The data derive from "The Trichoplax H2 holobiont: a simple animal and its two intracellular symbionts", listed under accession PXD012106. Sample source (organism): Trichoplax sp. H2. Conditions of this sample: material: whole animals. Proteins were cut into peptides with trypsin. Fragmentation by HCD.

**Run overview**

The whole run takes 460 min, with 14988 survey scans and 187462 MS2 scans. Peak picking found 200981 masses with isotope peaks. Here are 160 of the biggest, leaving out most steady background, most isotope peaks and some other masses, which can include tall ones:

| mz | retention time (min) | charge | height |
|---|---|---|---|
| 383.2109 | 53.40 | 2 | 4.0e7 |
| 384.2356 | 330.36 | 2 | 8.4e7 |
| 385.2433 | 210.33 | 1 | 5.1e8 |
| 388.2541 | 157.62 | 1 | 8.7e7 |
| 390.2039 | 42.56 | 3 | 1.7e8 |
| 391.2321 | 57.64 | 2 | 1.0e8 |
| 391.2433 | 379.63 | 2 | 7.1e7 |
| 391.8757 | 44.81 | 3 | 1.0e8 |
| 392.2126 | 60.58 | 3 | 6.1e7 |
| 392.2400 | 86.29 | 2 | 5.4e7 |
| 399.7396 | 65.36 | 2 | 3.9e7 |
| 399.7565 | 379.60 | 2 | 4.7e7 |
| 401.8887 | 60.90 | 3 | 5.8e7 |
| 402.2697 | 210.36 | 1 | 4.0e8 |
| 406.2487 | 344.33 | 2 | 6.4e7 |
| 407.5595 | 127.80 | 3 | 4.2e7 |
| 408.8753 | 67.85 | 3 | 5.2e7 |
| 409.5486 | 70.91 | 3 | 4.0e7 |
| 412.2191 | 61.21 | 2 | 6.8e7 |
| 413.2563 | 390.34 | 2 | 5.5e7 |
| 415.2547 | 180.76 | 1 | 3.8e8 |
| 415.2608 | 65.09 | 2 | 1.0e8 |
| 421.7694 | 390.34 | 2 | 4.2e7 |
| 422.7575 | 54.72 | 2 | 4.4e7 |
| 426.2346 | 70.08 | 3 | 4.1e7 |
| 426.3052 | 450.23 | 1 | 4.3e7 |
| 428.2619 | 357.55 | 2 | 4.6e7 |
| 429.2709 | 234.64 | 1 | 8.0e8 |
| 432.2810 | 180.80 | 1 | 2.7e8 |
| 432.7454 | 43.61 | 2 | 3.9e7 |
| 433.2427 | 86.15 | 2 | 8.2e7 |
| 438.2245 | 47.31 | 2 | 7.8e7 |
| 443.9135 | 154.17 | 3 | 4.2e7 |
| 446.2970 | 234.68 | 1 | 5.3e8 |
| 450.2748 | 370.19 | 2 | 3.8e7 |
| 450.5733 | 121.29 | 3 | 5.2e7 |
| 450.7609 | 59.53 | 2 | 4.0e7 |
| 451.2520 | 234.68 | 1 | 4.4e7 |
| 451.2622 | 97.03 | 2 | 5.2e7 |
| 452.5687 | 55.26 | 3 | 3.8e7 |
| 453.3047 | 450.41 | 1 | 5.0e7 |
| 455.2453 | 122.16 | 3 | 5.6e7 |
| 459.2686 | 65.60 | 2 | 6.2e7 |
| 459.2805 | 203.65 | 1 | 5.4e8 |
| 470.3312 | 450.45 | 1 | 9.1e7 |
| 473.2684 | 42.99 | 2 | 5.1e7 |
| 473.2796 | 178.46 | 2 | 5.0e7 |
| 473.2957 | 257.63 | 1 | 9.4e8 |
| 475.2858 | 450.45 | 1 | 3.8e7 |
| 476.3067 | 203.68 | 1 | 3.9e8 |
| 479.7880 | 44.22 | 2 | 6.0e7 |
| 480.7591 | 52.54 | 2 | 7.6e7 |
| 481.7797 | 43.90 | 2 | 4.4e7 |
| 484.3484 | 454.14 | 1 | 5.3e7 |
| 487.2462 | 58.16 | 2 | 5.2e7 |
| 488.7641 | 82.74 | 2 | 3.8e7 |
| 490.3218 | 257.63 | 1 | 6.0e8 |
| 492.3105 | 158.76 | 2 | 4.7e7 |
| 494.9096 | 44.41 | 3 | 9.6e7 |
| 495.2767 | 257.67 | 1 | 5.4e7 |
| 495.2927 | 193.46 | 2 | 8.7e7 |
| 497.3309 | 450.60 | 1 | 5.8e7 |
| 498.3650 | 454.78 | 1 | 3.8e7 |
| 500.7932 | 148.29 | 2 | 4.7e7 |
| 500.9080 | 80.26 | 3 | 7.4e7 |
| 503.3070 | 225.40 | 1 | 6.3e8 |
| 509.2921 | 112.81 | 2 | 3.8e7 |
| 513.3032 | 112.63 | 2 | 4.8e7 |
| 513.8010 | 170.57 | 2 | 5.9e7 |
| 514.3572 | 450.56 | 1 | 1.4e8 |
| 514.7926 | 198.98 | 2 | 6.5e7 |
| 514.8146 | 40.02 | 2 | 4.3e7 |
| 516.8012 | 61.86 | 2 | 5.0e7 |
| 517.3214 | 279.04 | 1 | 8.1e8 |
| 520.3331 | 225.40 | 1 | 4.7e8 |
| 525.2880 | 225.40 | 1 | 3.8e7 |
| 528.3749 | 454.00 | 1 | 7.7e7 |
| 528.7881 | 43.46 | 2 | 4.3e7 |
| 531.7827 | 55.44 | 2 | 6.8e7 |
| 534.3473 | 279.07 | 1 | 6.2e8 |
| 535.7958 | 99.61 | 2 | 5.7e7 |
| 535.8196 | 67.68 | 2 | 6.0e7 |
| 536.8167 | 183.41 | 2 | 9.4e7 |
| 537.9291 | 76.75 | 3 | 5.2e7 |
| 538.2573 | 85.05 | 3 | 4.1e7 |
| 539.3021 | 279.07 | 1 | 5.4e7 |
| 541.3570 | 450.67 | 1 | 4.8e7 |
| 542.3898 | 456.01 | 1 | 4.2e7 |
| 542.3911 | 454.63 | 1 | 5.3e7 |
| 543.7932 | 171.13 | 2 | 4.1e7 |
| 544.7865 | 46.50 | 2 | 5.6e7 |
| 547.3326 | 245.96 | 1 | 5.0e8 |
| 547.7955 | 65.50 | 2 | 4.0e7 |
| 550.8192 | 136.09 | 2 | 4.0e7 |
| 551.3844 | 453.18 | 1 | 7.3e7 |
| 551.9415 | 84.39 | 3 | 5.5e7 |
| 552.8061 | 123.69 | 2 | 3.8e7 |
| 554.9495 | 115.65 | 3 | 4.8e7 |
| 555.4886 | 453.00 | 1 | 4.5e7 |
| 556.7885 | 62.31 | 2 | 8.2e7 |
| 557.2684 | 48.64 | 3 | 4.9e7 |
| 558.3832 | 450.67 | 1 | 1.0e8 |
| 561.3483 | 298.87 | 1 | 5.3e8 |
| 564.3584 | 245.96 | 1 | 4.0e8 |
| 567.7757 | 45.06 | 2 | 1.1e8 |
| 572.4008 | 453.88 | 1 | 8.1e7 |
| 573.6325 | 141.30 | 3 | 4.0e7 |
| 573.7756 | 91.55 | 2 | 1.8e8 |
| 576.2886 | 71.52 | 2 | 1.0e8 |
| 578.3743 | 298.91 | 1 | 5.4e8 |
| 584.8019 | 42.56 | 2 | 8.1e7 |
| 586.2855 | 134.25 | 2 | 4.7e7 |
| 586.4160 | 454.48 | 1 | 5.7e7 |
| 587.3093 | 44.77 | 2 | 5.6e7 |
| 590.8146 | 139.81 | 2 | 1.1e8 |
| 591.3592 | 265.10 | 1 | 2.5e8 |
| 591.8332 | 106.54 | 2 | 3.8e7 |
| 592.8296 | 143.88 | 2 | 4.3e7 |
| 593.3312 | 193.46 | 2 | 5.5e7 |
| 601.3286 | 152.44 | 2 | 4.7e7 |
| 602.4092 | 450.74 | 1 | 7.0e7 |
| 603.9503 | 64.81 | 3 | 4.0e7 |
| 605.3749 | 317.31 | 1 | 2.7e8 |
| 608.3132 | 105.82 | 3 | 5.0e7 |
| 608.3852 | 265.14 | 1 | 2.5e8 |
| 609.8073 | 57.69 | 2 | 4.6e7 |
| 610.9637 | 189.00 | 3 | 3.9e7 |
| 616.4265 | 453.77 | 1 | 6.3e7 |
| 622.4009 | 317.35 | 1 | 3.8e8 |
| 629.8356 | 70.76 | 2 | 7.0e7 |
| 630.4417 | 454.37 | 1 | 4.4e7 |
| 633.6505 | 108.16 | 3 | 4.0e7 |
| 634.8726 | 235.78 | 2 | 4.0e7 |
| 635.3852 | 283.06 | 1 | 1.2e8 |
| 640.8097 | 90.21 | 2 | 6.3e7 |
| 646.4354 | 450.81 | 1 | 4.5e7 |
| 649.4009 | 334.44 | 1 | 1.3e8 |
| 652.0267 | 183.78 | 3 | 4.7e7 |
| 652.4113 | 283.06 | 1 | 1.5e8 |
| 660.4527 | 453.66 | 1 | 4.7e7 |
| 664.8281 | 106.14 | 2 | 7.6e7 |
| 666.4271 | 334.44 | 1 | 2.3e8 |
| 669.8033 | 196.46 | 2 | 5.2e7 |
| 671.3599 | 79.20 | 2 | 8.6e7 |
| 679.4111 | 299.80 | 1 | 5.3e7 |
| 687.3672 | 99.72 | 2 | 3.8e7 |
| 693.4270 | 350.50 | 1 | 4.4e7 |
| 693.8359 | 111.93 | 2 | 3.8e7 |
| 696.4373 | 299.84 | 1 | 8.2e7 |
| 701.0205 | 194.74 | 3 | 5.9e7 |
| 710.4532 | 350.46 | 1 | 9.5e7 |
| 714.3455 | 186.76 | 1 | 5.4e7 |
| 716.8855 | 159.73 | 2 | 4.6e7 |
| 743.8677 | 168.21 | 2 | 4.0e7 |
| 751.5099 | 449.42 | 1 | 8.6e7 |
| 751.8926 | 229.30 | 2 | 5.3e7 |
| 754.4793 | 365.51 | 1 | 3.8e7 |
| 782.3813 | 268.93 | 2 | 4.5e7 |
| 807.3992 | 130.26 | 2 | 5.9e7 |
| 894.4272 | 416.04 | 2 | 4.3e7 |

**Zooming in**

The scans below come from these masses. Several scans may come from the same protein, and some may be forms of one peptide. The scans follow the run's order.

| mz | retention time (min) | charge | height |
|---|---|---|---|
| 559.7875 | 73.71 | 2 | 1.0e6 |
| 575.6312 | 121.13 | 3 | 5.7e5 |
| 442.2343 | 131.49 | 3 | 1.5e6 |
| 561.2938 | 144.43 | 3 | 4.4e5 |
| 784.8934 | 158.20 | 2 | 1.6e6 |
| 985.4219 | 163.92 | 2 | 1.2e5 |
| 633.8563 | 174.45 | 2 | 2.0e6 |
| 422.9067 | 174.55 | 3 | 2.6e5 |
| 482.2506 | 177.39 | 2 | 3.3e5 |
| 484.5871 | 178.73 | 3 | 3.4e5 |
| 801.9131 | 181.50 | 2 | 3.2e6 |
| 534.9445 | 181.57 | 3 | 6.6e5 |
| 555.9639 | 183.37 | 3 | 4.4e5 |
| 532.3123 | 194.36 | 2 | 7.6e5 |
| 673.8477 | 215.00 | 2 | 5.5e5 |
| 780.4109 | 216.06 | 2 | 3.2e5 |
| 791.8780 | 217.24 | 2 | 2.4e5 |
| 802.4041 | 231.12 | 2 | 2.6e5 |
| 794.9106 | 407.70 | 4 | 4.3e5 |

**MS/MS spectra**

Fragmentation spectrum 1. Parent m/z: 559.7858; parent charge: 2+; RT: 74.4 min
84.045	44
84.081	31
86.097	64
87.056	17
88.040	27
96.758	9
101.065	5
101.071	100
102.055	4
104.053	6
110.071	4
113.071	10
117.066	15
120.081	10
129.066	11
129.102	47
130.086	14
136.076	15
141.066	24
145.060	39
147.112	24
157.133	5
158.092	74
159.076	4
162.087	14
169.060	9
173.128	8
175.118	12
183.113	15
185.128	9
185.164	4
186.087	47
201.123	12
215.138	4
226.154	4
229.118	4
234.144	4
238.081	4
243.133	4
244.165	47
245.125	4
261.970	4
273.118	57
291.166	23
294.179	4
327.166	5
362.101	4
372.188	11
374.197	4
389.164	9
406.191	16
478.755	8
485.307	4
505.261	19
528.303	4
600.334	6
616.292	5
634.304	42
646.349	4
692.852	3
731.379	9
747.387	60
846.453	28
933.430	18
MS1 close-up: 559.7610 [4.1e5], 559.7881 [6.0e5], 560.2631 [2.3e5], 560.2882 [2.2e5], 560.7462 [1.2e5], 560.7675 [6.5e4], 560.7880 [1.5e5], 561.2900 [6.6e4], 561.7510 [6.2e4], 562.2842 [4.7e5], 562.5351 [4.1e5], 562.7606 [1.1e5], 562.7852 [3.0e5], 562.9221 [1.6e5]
Best candidate: unknown
A peptide near this m/z would explain some peaks: NASDMDLQPK, charge 2, m/z 559.76; its peaks: y1 147.112, b2 186.087, y2 244.165, b3 273.118, y4 485.307, y5 600.334, y6 731.379, y8 933.430

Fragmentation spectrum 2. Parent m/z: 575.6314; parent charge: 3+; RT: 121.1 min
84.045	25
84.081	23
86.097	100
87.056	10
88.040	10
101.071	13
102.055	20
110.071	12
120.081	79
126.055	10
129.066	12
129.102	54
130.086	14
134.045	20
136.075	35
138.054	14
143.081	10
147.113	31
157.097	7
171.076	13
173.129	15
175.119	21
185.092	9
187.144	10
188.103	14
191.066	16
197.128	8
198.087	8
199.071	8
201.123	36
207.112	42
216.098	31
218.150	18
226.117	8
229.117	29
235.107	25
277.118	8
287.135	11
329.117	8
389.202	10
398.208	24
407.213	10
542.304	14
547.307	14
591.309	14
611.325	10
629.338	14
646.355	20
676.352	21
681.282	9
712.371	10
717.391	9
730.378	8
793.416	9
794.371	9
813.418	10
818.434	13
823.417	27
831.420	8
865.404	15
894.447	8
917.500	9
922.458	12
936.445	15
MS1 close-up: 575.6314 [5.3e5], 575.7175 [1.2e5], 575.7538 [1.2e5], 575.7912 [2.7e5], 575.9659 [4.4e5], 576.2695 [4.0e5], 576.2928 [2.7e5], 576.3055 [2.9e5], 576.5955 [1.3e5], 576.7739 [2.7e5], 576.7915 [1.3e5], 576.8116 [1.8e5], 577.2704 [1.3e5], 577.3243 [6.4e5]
Best candidate: RLSAGGSTTAFEESIAK 99%
Matched peaks:
- y1, 147.113
- y2, 218.150
- y5, 547.307
- y6, 676.352
- y7, 823.417
- y8, 894.447
- b6, 542.304
- b7, 629.338
- b8, 730.378
- b9, 831.420
- y1-H2O, 129.102
- y1-NH3, 130.086
- y2-NH3, 201.123
- b7-H2O, 611.325
- b8-H2O, 712.371
- b9-H2O, 813.418
- b9-H2O++, 407.213
- int(SAG-H2O), 198.087
- int(SAG), 216.098
- imm. E-H2O, 84.045
- imm. K-NH3, 84.081
- imm. L/I, 86.097
- imm. E, 102.055
- imm. F, 120.081

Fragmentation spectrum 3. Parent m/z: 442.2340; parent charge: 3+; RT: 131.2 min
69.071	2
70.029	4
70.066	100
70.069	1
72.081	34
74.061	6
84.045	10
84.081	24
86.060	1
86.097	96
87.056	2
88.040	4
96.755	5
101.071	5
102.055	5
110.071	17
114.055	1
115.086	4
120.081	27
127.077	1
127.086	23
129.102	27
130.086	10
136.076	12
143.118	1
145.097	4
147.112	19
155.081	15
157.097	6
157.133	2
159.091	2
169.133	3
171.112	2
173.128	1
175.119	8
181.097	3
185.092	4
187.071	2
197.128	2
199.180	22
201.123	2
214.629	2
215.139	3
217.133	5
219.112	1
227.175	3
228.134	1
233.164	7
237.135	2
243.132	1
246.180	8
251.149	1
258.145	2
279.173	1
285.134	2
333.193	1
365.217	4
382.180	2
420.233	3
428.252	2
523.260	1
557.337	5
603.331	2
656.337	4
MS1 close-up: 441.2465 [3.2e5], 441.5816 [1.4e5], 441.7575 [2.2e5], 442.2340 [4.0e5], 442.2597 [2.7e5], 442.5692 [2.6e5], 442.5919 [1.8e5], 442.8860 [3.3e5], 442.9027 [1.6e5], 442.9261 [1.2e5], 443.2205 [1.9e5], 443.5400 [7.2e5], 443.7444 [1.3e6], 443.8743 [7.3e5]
Best candidate: GPSPFHVVEEVK 30%
Matched peaks:
- y1, 147.112
- y1++, 74.061
- y2, 246.180
- y5, 603.331
- y7++, 420.233
- b2, 155.081
- y1-H2O, 129.102
- y1-NH3, 130.086
- a2, 127.086
- int(PS-CO), 157.097
- int(PS), 185.092
- int(HV), 237.135
- int(FH), 285.134
- imm. P, 70.066
- imm. V, 72.081
- imm. E-H2O, 84.045
- imm. K-NH3, 84.081
- imm. E, 102.055
- imm. H, 110.071
- imm. F, 120.081

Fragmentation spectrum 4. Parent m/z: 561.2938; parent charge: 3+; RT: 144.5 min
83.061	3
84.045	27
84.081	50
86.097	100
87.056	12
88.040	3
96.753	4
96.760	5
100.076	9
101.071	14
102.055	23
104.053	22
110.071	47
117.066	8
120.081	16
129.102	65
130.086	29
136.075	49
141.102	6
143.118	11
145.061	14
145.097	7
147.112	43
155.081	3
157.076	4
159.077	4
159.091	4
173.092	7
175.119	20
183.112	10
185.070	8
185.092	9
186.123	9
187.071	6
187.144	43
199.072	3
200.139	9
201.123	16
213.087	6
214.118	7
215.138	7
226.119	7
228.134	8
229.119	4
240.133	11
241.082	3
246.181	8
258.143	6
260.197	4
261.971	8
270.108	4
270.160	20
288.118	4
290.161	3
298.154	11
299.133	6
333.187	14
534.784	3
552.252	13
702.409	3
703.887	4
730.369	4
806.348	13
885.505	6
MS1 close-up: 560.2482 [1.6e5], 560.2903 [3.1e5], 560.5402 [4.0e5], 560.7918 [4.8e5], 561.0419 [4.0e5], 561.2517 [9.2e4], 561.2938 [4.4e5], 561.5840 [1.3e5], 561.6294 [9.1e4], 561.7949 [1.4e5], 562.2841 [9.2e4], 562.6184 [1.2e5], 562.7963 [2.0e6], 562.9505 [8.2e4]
Best candidate: TIDIGNPQLAM[Oxidation]HSIR 85%
Matched peaks:
- y1, 175.119
- y6, 730.369
- y9++, 534.784
- b2, 215.138
- a2, 187.144
- imm. Q-NH3, 84.045
- imm. L/I, 86.097
- imm. N, 87.056
- imm. D, 88.040
- imm. Q, 101.071
- imm. M, 104.053
- imm. H, 110.071

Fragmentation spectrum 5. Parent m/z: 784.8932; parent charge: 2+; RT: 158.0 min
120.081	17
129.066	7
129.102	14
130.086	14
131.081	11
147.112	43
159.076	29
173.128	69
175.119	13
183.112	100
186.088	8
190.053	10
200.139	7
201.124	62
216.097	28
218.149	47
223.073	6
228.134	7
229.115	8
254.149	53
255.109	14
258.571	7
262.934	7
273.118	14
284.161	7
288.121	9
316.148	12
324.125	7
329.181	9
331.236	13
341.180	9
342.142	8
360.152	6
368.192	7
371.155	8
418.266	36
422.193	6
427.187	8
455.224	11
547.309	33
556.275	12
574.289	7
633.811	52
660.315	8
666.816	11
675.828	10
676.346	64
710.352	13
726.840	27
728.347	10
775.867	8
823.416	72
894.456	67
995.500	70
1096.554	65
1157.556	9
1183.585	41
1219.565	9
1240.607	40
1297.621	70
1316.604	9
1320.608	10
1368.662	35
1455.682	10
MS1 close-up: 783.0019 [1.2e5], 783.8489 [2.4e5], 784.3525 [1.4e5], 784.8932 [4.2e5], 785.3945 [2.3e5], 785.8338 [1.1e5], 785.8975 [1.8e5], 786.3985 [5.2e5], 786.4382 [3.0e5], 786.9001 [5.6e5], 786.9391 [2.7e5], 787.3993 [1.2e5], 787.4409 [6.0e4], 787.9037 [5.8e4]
Compared with scan 2, this peptide measures about 156.10 Da lighter. The peaks in common include scan 2's y1, y2, y5, y6, y7 and y8. Moved by the same mass: scan 2's b8 to 574.289 (b7 here).
Best candidate: LSAGGSTTAFEESIAK 99%
Matched peaks:
- y1, 147.112
- y2, 218.149
- y3, 331.236
- y4, 418.266
- y5, 547.309
- y6, 676.346
- y7, 823.416
- y8, 894.456
- y9, 995.500
- y10, 1096.554
- y11, 1183.585
- y12, 1240.607
- y13, 1297.621
- y14, 1368.662
- y15, 1455.682
- y15++, 728.347
- b2, 201.124
- b4, 329.181
- b7, 574.289
- y1-H2O, 129.102
- y1-NH3, 130.086
- y2-H2O, 200.139
- y14-H2O++, 675.828
- b2-H2O, 183.112
- b3-H2O, 254.149
- b5-H2O, 368.192
- b6-H2O, 455.224
- b7-H2O, 556.275
- a2, 173.128
- int(AG), 129.066
- int(SA-CO), 131.081
- int(SA), 159.076
- int(AGG), 186.088
- int(SAG), 216.097
- int(SAGG), 273.118
- imm. F, 120.081

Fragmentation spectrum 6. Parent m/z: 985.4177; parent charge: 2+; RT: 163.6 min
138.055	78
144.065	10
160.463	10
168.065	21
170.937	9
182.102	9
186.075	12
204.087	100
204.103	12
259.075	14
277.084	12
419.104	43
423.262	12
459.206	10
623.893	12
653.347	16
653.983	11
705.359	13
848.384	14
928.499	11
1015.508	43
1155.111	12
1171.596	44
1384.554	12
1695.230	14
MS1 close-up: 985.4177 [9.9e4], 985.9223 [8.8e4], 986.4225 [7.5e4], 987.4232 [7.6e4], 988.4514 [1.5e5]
Best candidate: EM[Oxidation]C[Carbamidomethyl]C[Carbamidomethyl]TTGVYQATELYK 90%
Matched peaks:
- y3, 423.262
- y5, 653.347
- y8, 1015.508
- y10, 1171.596
- b2, 277.084
- b2-H2O, 259.075
- b3-H2O, 419.104

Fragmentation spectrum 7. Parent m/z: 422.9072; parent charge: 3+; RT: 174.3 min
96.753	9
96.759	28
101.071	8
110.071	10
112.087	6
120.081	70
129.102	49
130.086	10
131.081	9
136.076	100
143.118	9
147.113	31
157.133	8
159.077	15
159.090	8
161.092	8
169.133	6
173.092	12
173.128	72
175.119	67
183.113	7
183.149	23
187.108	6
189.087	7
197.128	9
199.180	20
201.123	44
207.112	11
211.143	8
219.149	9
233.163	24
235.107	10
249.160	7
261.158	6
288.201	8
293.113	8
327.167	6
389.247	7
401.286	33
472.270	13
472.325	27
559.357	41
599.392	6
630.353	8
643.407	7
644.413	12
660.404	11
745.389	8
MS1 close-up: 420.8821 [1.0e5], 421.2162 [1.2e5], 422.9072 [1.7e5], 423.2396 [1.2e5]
Best candidate: YATTAVTSAILR 99%
Matched peaks:
- y1, 175.119
- y2, 288.201
- y3, 401.286
- y4, 472.325
- y5, 559.357
- y6, 660.404
- b2, 235.107
- a2, 207.112
- imm. R-NH3, 112.087
- imm. Y, 136.076

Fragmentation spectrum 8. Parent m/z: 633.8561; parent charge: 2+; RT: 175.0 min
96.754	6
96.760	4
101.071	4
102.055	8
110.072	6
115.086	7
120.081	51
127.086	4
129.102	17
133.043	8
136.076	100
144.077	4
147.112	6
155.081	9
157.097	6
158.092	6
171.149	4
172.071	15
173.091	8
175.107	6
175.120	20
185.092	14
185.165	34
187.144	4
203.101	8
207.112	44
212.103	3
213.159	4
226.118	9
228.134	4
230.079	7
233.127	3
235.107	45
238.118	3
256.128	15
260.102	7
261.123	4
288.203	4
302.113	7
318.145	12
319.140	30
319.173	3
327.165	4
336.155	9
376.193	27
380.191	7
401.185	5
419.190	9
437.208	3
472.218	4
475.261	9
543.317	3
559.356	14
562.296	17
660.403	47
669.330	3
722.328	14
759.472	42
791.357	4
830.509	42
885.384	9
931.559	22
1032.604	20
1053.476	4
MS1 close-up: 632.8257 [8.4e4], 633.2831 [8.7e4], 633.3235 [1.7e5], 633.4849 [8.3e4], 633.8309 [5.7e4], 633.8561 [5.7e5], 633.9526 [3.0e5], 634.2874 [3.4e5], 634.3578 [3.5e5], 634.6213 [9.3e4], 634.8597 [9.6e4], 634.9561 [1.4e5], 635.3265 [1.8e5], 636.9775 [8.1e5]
Same neutral mass as scan 7, at another charge. Recurring here: that scan's b2, y1, y2, y5 and y6.
Best candidate: YATTAVTSAILR 99%
Matched peaks:
- y1, 175.120
- y2, 288.203
- y5, 559.356
- y6, 660.403
- y7, 759.472
- y8, 830.509
- y9, 931.559
- y10, 1032.604
- b2, 235.107
- b3, 336.155
- b4, 437.208
- y1-NH3, 158.092
- y11-H2O++, 543.317
- b3-H2O, 318.145
- b4-H2O, 419.190
- a2, 207.112
- int(AT-H2O), 155.081
- int(AT), 173.091
- int(TT-CO), 175.107
- int(TT-H2O), 185.092
- int(TT), 203.101
- imm. Y, 136.076
Likely also present: NGFPGPQGPYYC[Carbamidomethyl]SVGSGR, charge 3, m/z 633.95; its peaks: b2 172.071, b3 319.140, y3 319.173, y4 376.193, y5 475.261, y6 562.296, y7 722.328, y8 885.384

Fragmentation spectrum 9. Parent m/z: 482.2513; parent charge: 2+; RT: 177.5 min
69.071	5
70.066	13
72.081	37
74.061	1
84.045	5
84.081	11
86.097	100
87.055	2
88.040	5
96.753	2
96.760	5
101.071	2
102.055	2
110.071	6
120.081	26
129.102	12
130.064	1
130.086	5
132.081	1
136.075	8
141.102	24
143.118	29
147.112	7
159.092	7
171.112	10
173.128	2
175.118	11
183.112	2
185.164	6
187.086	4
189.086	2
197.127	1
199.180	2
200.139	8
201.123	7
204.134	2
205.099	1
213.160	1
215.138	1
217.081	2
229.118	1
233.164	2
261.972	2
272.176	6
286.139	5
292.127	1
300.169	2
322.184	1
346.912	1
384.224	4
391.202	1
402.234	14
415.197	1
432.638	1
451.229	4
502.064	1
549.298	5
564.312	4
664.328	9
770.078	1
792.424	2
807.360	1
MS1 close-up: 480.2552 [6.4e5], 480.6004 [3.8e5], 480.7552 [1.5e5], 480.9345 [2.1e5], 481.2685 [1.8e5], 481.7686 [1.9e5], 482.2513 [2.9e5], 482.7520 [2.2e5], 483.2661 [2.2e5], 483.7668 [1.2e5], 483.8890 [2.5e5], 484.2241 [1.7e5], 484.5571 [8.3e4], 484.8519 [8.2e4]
Best candidate: IWDFPTGK 99%
Matched peaks:
- y1, 147.112
- y2, 204.134
- y4, 402.234
- y5, 549.298
- y6, 664.328
- b2, 300.169
- b3, 415.197
- y1-H2O, 129.102
- y1-NH3, 130.086
- y4-H2O, 384.224
- a2, 272.176
- imm. P, 70.066
- imm. T, 74.061
- imm. K-NH3, 84.081
- imm. L/I, 86.097
- imm. D, 88.040
- imm. F, 120.081
- imm. W, 159.092

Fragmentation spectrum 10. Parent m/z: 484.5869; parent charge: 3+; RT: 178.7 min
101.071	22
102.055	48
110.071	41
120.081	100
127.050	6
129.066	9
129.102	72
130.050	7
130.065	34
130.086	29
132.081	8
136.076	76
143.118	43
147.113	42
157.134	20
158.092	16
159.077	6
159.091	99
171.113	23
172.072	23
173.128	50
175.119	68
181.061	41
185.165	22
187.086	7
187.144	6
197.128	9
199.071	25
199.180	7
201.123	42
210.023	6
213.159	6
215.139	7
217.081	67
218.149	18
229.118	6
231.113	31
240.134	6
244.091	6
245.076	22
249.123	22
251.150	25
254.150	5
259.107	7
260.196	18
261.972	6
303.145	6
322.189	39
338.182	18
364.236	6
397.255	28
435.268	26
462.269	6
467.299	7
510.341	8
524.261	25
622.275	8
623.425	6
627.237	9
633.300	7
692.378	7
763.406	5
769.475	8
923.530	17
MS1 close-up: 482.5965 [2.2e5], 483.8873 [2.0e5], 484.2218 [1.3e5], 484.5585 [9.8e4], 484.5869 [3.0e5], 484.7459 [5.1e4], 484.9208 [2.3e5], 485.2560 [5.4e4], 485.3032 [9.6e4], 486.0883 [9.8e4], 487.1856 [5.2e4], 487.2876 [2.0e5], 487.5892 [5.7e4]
Best candidate: DENGIGDQLIHIK 99%
Matched peaks:
- y1, 147.113
- y2, 260.196
- y3, 397.255
- y4, 510.341
- y5, 623.425
- y8, 923.530
- y8++, 462.269
- b2, 245.076
- y1-H2O, 129.102
- y1-NH3, 130.086
- a2, 217.081
- imm. Q, 101.071
- imm. E, 102.055
- imm. H, 110.071

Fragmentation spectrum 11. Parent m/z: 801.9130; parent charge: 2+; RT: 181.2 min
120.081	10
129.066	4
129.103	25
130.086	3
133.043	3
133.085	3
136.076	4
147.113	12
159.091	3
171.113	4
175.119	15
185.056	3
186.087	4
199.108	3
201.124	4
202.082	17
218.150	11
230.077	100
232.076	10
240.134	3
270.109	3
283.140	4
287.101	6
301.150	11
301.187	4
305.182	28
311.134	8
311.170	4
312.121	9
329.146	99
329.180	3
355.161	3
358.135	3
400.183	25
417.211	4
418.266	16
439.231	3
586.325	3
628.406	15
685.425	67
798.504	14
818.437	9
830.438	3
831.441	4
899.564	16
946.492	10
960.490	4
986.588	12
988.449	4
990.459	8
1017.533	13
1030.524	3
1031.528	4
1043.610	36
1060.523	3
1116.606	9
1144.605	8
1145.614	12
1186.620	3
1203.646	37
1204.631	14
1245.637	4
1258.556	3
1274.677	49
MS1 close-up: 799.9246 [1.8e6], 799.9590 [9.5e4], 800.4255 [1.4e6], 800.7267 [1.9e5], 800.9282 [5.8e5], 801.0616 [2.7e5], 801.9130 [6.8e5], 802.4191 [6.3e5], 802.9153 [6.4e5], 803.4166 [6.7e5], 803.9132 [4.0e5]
Best candidate: NDVAC[Carbamidomethyl]GSTIGPILSAK 99%
Matched peaks:
- y1, 147.113
- y2, 218.150
- y3, 305.182
- y4, 418.266
- y6, 628.406
- y7, 685.425
- y8, 798.504
- y9, 899.564
- y10, 986.588
- y11, 1043.610
- y12, 1203.646
- y13, 1274.677
- b2, 230.077
- b3, 329.146
- b4, 400.183
- y1-H2O, 129.103
- y1-NH3, 130.086
- y2-NH3, 201.124
- y12-NH3, 1186.620
- b3-H2O, 311.134
- b3-NH3, 312.121
- a2, 202.082
- a3, 301.150
- int(VA), 171.113
- int(AC[Carbamidomethyl]), 232.076
- imm. C(cam), 133.043

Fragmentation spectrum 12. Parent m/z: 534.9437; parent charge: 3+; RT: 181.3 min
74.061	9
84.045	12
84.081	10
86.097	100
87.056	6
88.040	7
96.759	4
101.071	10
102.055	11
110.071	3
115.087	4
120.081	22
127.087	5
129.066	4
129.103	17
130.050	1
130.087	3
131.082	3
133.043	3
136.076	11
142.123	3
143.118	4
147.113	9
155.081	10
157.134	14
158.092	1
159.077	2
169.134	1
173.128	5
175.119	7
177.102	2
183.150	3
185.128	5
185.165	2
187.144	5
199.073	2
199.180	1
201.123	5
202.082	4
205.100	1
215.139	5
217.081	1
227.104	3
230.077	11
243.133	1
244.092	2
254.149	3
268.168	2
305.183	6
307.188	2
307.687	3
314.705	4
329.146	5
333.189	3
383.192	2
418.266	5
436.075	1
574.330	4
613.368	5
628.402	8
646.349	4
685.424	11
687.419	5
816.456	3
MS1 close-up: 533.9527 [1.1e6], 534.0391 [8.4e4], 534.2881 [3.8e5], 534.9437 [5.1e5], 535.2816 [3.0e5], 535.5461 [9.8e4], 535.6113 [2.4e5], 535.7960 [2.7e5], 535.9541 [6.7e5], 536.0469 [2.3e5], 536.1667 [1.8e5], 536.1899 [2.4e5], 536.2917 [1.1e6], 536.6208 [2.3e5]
The same neutral mass as scan 11, at another charge and at about the same time. The peaks in common include scan 11's b2, b3, y1, y3, y4, y6 and y7.
Best candidate: NDVAC[Carbamidomethyl]GSTIGPILSAK 90%
Matched peaks:
- y1, 147.113
- y1++, 74.061
- y3, 305.183
- y4, 418.266
- y6, 628.402
- y6++, 314.705
- y7, 685.424
- b2, 230.077
- b3, 329.146
- y1-H2O, 129.103
- y1-NH3, 130.087
- y2-NH3, 201.123
- a1, 87.056
- a2, 202.082
- int(GP-CO), 127.087
- int(SA-CO), 131.082
- int(GP), 155.081
- int(SA), 159.077
- int(TI-CO), 187.144
- int(TI), 215.139
- int(IGP), 268.168
- imm. K-NH3, 84.081
- imm. L/I, 86.097
- imm. D, 88.040
- imm. C(cam), 133.043

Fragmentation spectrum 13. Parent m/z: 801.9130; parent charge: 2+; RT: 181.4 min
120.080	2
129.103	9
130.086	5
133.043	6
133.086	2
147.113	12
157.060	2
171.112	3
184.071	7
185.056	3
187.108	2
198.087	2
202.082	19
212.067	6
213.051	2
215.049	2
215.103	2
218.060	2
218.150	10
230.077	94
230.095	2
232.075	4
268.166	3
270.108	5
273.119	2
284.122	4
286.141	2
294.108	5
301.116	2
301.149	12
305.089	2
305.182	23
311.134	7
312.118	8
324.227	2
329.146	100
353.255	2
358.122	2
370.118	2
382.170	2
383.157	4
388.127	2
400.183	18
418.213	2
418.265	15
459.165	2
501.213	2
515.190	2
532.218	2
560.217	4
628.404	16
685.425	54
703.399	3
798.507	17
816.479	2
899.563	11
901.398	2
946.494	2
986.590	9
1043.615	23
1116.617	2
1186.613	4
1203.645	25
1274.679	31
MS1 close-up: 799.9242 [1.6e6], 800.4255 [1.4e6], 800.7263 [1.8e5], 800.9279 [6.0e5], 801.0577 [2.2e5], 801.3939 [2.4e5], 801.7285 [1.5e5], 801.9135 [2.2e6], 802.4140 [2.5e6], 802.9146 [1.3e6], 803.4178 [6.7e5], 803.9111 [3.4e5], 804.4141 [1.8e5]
The same precursor as scan 11 and at about the same time. The peaks in common include that scan's y6, y7, y8, y9, y10, y11, y12 and y13.
Best candidate: NDVAC[Carbamidomethyl]GSTIGPILSAK 99%
Matched peaks:
- y1, 147.113
- y2, 218.150
- y3, 305.182
- y4, 418.265
- y6, 628.404
- y7, 685.425
- y8, 798.507
- y9, 899.563
- y10, 986.590
- y11, 1043.615
- y12, 1203.645
- y13, 1274.679
- b2, 230.077
- b3, 329.146
- b4, 400.183
- b5, 560.217
- y1-H2O, 129.103
- y1-NH3, 130.086
- y12-NH3, 1186.613
- b2-H2O, 212.067
- b2-NH3, 213.051
- b3-H2O, 311.134
- b3-NH3, 312.118
- b4-H2O, 382.170
- b4-NH3, 383.157
- a2, 202.082
- a3, 301.149
- a5, 532.218
- int(VA), 171.112
- int(DV-CO), 187.108
- int(DV), 215.103
- int(C[Carbamidomethyl]G), 218.060
- int(AC[Carbamidomethyl]), 232.075
- int(IGP), 268.166
- int(DVA), 286.141
- int(C[Carbamidomethyl]GS), 305.089
- int(PIL), 324.227
- imm. C(cam), 133.043

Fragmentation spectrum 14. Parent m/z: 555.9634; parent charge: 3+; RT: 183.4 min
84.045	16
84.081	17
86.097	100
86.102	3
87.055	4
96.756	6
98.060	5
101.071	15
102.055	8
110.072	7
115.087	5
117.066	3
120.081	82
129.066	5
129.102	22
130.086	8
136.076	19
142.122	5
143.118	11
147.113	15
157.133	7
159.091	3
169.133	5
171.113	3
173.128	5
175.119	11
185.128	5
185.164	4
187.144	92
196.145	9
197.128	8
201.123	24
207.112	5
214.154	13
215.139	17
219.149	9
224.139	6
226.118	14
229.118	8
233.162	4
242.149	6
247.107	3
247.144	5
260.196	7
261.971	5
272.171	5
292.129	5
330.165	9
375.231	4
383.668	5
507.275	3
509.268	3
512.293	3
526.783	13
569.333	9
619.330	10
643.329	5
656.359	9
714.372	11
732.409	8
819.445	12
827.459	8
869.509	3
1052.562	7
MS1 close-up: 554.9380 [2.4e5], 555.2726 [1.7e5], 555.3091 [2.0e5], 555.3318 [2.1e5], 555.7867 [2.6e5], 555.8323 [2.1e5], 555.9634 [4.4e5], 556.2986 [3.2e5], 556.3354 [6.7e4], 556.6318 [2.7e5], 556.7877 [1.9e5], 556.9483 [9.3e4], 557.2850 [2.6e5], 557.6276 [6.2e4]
Relative to scan 4, the neutral mass is about 15.99 Da lighter. The peaks in common include that scan's b2 and y1. Shifted by that mass, divided by the ion's charge: that scan's y6 to 714.372, y9++ to 526.783.
Best candidate: TIDIGNPQLAMHSIR 99%
Matched peaks:
- y1, 175.119
- y3, 375.231
- y4, 512.293
- y5, 643.329
- y6, 714.372
- y7, 827.459
- y9, 1052.562
- y9++, 526.783
- b2, 215.139
- b3, 330.165
- b2-H2O, 197.128
- a2, 187.144
- imm. Q-NH3, 84.045
- imm. L/I, 86.097
- imm. N, 87.055
- imm. Q, 101.071
- imm. H, 110.072

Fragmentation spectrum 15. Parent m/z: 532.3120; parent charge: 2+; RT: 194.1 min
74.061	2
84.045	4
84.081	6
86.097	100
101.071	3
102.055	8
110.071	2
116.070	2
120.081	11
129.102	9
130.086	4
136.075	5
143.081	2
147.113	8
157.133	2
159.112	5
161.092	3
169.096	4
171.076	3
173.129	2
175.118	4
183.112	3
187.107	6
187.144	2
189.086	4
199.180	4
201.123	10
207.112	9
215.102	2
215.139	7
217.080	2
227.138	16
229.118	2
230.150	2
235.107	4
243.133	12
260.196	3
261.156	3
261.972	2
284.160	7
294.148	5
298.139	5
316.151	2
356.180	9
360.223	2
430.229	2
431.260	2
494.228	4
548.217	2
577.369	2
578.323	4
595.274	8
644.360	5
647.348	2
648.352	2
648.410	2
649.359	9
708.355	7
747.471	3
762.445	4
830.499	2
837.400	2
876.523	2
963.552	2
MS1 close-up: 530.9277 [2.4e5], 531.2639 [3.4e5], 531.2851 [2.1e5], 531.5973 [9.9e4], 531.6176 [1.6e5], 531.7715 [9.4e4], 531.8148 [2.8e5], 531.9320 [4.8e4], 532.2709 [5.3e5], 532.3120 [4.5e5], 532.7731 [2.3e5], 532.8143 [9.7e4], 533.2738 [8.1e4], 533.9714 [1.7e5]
Best candidate: STIIAFAVGGK 99%
Matched peaks:
- y1, 147.113
- y3, 261.156
- y4, 360.223
- y5, 431.260
- y6, 578.323
- y7, 649.359
- y8, 762.445
- b2, 189.086
- y1-H2O, 129.102
- y1-NH3, 130.086
- y2-NH3, 187.107
- b2-H2O, 171.076
- b3-H2O, 284.160
- a2, 161.092
- int(TI-CO), 187.144
- int(TI), 215.139
- imm. T, 74.061
- imm. K-NH3, 84.081
- imm. L/I, 86.097
- imm. F, 120.081
Likely also present: VSEVAFGIIK, charge 2, m/z 531.81; its peaks: y2 260.196, b3 316.151, y5 577.369, y6 648.410, y7 747.471, y9 963.552

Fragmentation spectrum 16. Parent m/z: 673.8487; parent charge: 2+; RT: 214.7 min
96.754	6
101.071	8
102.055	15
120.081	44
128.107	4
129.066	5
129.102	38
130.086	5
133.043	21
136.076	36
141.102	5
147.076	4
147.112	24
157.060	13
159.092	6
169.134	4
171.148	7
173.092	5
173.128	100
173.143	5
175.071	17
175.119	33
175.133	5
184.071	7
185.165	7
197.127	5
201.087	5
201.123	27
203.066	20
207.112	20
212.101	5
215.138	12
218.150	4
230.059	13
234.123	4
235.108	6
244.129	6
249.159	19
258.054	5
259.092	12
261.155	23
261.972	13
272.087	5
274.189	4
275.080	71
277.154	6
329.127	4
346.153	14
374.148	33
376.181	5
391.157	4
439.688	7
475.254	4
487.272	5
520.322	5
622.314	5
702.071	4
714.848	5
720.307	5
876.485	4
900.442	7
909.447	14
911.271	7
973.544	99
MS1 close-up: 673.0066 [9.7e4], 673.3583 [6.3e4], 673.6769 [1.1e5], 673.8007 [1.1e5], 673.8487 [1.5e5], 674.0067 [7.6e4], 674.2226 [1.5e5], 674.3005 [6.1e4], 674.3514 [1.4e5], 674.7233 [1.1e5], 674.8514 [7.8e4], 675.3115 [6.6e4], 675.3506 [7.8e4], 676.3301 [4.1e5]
Best candidate: C[Carbamidomethyl]NVPLQDFVVR 99%
Matched peaks:
- y1, 175.119
- y2, 274.189
- y4, 520.322
- y7, 876.485
- y8, 973.544
- y8++, 487.272
- b2, 275.080
- b3, 374.148
- b2-NH3, 258.054
- a1, 133.043
- a3, 346.153
- int(QDF), 391.157
- imm. Q, 101.071
- imm. F, 120.081

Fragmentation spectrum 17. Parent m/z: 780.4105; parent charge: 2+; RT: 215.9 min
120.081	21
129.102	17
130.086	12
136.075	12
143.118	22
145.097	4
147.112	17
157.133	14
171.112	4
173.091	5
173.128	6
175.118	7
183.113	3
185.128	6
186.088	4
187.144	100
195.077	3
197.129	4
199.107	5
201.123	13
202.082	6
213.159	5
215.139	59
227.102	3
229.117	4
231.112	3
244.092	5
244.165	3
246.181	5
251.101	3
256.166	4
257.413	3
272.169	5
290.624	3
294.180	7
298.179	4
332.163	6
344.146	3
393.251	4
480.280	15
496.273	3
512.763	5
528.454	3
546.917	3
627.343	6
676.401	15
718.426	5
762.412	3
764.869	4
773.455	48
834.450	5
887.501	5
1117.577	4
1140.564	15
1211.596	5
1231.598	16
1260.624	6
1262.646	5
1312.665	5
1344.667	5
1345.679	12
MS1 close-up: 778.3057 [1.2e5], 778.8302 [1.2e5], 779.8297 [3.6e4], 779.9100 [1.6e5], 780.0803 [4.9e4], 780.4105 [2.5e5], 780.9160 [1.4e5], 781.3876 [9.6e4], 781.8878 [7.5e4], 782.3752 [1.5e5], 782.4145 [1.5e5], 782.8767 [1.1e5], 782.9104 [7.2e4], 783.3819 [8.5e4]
Best candidate: TIIDDNNPPVSFVK as its M+1 isotope 99%
Matched peaks:
- y1, 147.112
- y2, 246.181
- y3, 393.251
- y4, 480.280
- y6, 676.401
- y7, 773.455
- y8, 887.501
- y11, 1231.598
- y12, 1344.667
- b2, 215.139
- y1-H2O, 129.102
- y1-NH3, 130.086
- b2-H2O, 197.129
- a2, 187.144
- int(ID-CO), 201.123
- int(ID), 229.117
- int(PPV), 294.180
- int(IDD), 344.146
- imm. F, 120.081
- y12 isotope, 1345.679

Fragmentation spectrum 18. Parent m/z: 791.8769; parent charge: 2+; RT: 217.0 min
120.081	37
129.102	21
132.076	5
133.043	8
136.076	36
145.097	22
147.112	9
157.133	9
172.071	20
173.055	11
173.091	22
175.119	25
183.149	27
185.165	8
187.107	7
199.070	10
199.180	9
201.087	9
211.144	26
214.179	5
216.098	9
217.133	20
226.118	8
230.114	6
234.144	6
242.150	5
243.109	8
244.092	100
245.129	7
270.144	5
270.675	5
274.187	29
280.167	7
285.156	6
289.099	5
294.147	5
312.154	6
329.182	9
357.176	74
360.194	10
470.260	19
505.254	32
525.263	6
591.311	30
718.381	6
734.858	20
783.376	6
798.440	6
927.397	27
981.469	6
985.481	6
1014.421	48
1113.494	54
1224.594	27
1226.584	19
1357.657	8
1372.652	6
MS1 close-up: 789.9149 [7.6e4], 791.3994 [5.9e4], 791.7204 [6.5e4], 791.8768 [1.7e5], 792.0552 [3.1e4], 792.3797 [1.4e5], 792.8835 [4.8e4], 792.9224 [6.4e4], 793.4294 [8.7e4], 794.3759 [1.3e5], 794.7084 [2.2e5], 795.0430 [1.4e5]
Best candidate: DGALIVSGSYDGLC[Carbamidomethyl]R 99%
Matched peaks:
- y1, 175.119
- y4, 505.254
- y8, 927.397
- y9, 1014.421
- y10, 1113.494
- y11, 1226.584
- b2, 173.055
- b3, 244.092
- b4, 357.176
- b5, 470.260
- a3, 216.098
- a4, 329.182
- int(VS), 187.107
- int(GAL), 242.150
- imm. C(cam), 133.043
- imm. Y, 136.076

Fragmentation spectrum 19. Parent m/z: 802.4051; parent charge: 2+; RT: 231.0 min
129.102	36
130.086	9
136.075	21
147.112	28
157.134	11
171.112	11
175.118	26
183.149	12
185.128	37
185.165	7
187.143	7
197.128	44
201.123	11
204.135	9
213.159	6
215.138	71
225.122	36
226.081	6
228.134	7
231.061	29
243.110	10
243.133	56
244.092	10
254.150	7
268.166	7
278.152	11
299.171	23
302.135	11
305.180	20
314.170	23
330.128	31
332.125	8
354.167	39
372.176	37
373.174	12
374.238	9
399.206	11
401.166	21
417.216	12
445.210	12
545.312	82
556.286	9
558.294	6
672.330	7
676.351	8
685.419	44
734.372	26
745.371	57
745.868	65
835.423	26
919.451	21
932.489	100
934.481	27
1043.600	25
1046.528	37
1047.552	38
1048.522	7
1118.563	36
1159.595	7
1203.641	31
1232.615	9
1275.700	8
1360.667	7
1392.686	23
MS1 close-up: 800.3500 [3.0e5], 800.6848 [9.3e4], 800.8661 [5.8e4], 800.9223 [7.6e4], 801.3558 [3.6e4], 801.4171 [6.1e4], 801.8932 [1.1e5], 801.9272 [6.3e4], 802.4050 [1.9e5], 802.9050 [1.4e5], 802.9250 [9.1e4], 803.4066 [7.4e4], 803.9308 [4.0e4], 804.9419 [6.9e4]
Compared with scan 11, this peptide measures about 0.98 Da heavier. Recurring here: that scan's y1, y3, y7, y11 and y12. Moved by the same mass: that scan's b2 to 231.061, b3 to 330.128, b4 to 401.166.
Best candidate: N[Deamidated]DVAC[Carbamidomethyl]GSTIGPILSAK 90%
Matched peaks:
- y1, 147.112
- y3, 305.180
- y7, 685.419
- y11, 1043.600
- y12, 1203.641
- b2, 231.061
- b3, 330.128
- b4, 401.166
- y1-H2O, 129.102
- y1-NH3, 130.086
- y2-NH3, 201.123
- a3, 302.135

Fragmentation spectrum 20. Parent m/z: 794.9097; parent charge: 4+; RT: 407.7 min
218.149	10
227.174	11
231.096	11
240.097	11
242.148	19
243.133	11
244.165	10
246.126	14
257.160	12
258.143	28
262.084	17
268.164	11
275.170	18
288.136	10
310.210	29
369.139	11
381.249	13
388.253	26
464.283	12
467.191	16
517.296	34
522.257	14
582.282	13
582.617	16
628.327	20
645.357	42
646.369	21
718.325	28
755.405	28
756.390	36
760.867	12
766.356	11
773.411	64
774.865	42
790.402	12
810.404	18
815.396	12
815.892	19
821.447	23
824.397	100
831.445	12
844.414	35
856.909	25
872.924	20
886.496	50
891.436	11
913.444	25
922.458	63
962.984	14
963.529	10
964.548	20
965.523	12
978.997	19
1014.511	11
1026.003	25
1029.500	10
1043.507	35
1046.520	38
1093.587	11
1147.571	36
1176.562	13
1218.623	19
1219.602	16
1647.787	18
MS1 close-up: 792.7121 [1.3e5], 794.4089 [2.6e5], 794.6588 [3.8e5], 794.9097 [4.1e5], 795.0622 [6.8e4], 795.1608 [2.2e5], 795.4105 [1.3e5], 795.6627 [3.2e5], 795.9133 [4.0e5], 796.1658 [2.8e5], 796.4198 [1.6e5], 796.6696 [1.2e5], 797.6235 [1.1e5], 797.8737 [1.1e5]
Best candidate: SKNDNFGANKETEIVPVLATC[Carbamidomethyl]IQQELQK as its M+2 isotope 99%
Matched peaks:
- y2, 275.170
- y3, 388.253
- y4, 517.296
- y5, 645.357
- y6, 773.411
- y7, 886.496
- y8, 1046.520
- y9, 1147.571
- y10, 1218.623
- b13++, 718.325
- b14++, 774.865
- b15, 1647.787
- b15++, 824.397
- b16++, 872.924
- b16+++, 582.282
- b17++, 922.458
- b18++, 978.997
- b19++, 1014.511
- y2-H2O, 257.160
- y2-NH3, 258.143
- y5-NH3, 628.327
- y6-H2O, 755.405
- y6-NH3, 756.390
- y8-NH3, 1029.500
- b14-NH3++, 766.356
- b15-H2O++, 815.396
- b15-NH3++, 815.892
- b17-H2O++, 913.444
- int(ET), 231.096
- int(IQ), 242.148
- int(EI), 243.133
- int(TC[Carbamidomethyl]), 262.084
- int(IVP), 310.210
- int(PVLA), 381.249
- b16+++ isotope, 582.617

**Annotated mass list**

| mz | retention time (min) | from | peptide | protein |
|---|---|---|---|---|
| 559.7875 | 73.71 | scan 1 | no label | - |
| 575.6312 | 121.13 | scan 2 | RLSAGGSTTAFEESIAK | Aspartyl aminopeptidase (B3RME0) |
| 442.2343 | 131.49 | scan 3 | GPSPFHVVEEVK (only a guess) | Aspartyl aminopeptidase (B3RME0), if the peptide is right |
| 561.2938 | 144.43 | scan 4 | TIDIGNPQLAM[Oxidation]HSIR | Aspartyl aminopeptidase (B3RME0) |
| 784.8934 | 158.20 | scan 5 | LSAGGSTTAFEESIAK | Aspartyl aminopeptidase (B3RME0) |
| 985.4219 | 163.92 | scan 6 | EM[Oxidation]C[Carbamidomethyl]C[Carbamidomethyl]TTGVYQATELYK | Aspartyl aminopeptidase (B3RME0) |
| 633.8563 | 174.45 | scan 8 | YATTAVTSAILR | Aspartyl aminopeptidase (B3RME0) |
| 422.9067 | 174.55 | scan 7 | YATTAVTSAILR | Aspartyl aminopeptidase (B3RME0) |
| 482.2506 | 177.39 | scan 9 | IWDFPTGK | Histone H3 recognition and presentation By the Wdr5 module Of the Mll1 complex (B3RPN2) |
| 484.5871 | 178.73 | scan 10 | DENGIGDQLIHIK | Aspartyl aminopeptidase (B3RME0) |
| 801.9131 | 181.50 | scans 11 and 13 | NDVAC[Carbamidomethyl]GSTIGPILSAK | Aspartyl aminopeptidase (B3RME0) |
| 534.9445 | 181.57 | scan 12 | NDVAC[Carbamidomethyl]GSTIGPILSAK | Aspartyl aminopeptidase (B3RME0) |
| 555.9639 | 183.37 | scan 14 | TIDIGNPQLAMHSIR | Aspartyl aminopeptidase (B3RME0) |
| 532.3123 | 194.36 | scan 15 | STIIAFAVGGK | Aspartyl aminopeptidase (B3RME0) |
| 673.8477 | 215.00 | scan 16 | C[Carbamidomethyl]NVPLQDFVVR | Aspartyl aminopeptidase (B3RME0) |
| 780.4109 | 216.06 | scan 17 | TIIDDNNPPVSFVK as its M+1 isotope | a variant or close relative of Histone H3 recognition and presentation By the Wdr5 module Of the Mll1 complex (B3RPN2) |
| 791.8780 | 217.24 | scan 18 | DGALIVSGSYDGLC[Carbamidomethyl]R | Histone H3 recognition and presentation By the Wdr5 module Of the Mll1 complex (B3RPN2) |
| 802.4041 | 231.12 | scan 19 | N[Deamidated]DVAC[Carbamidomethyl]GSTIGPILSAK | Aspartyl aminopeptidase (B3RME0) |
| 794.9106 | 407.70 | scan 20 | SKNDNFGANKETEIVPVLATC[Carbamidomethyl]IQQELQK as its M+2 isotope | Aspartyl aminopeptidase (B3RME0) |

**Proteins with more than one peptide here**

- Scans 2, 4, 5, 6, 7, 8, 10, 11, 12, 13, 14, 15, 16, 19 and 20: 10 peptides of Aspartyl aminopeptidase (TRIADDRAFT_37272, B3RME0, Trichoplax adhaerens). These scans cover residues 62-72, 135-147, 163-190, 313-329, 371-382, 388-414 and 419-449 of its 466 residues. Scan 3 may belong here too.
- Scans 9, 17 and 18: 3 peptides of Histone H3 recognition and presentation By the Wdr5 module Of the Mll1 complex (TRIADDRAFT_53600, B3RPN2, Trichoplax adhaerens) or of its close relatives.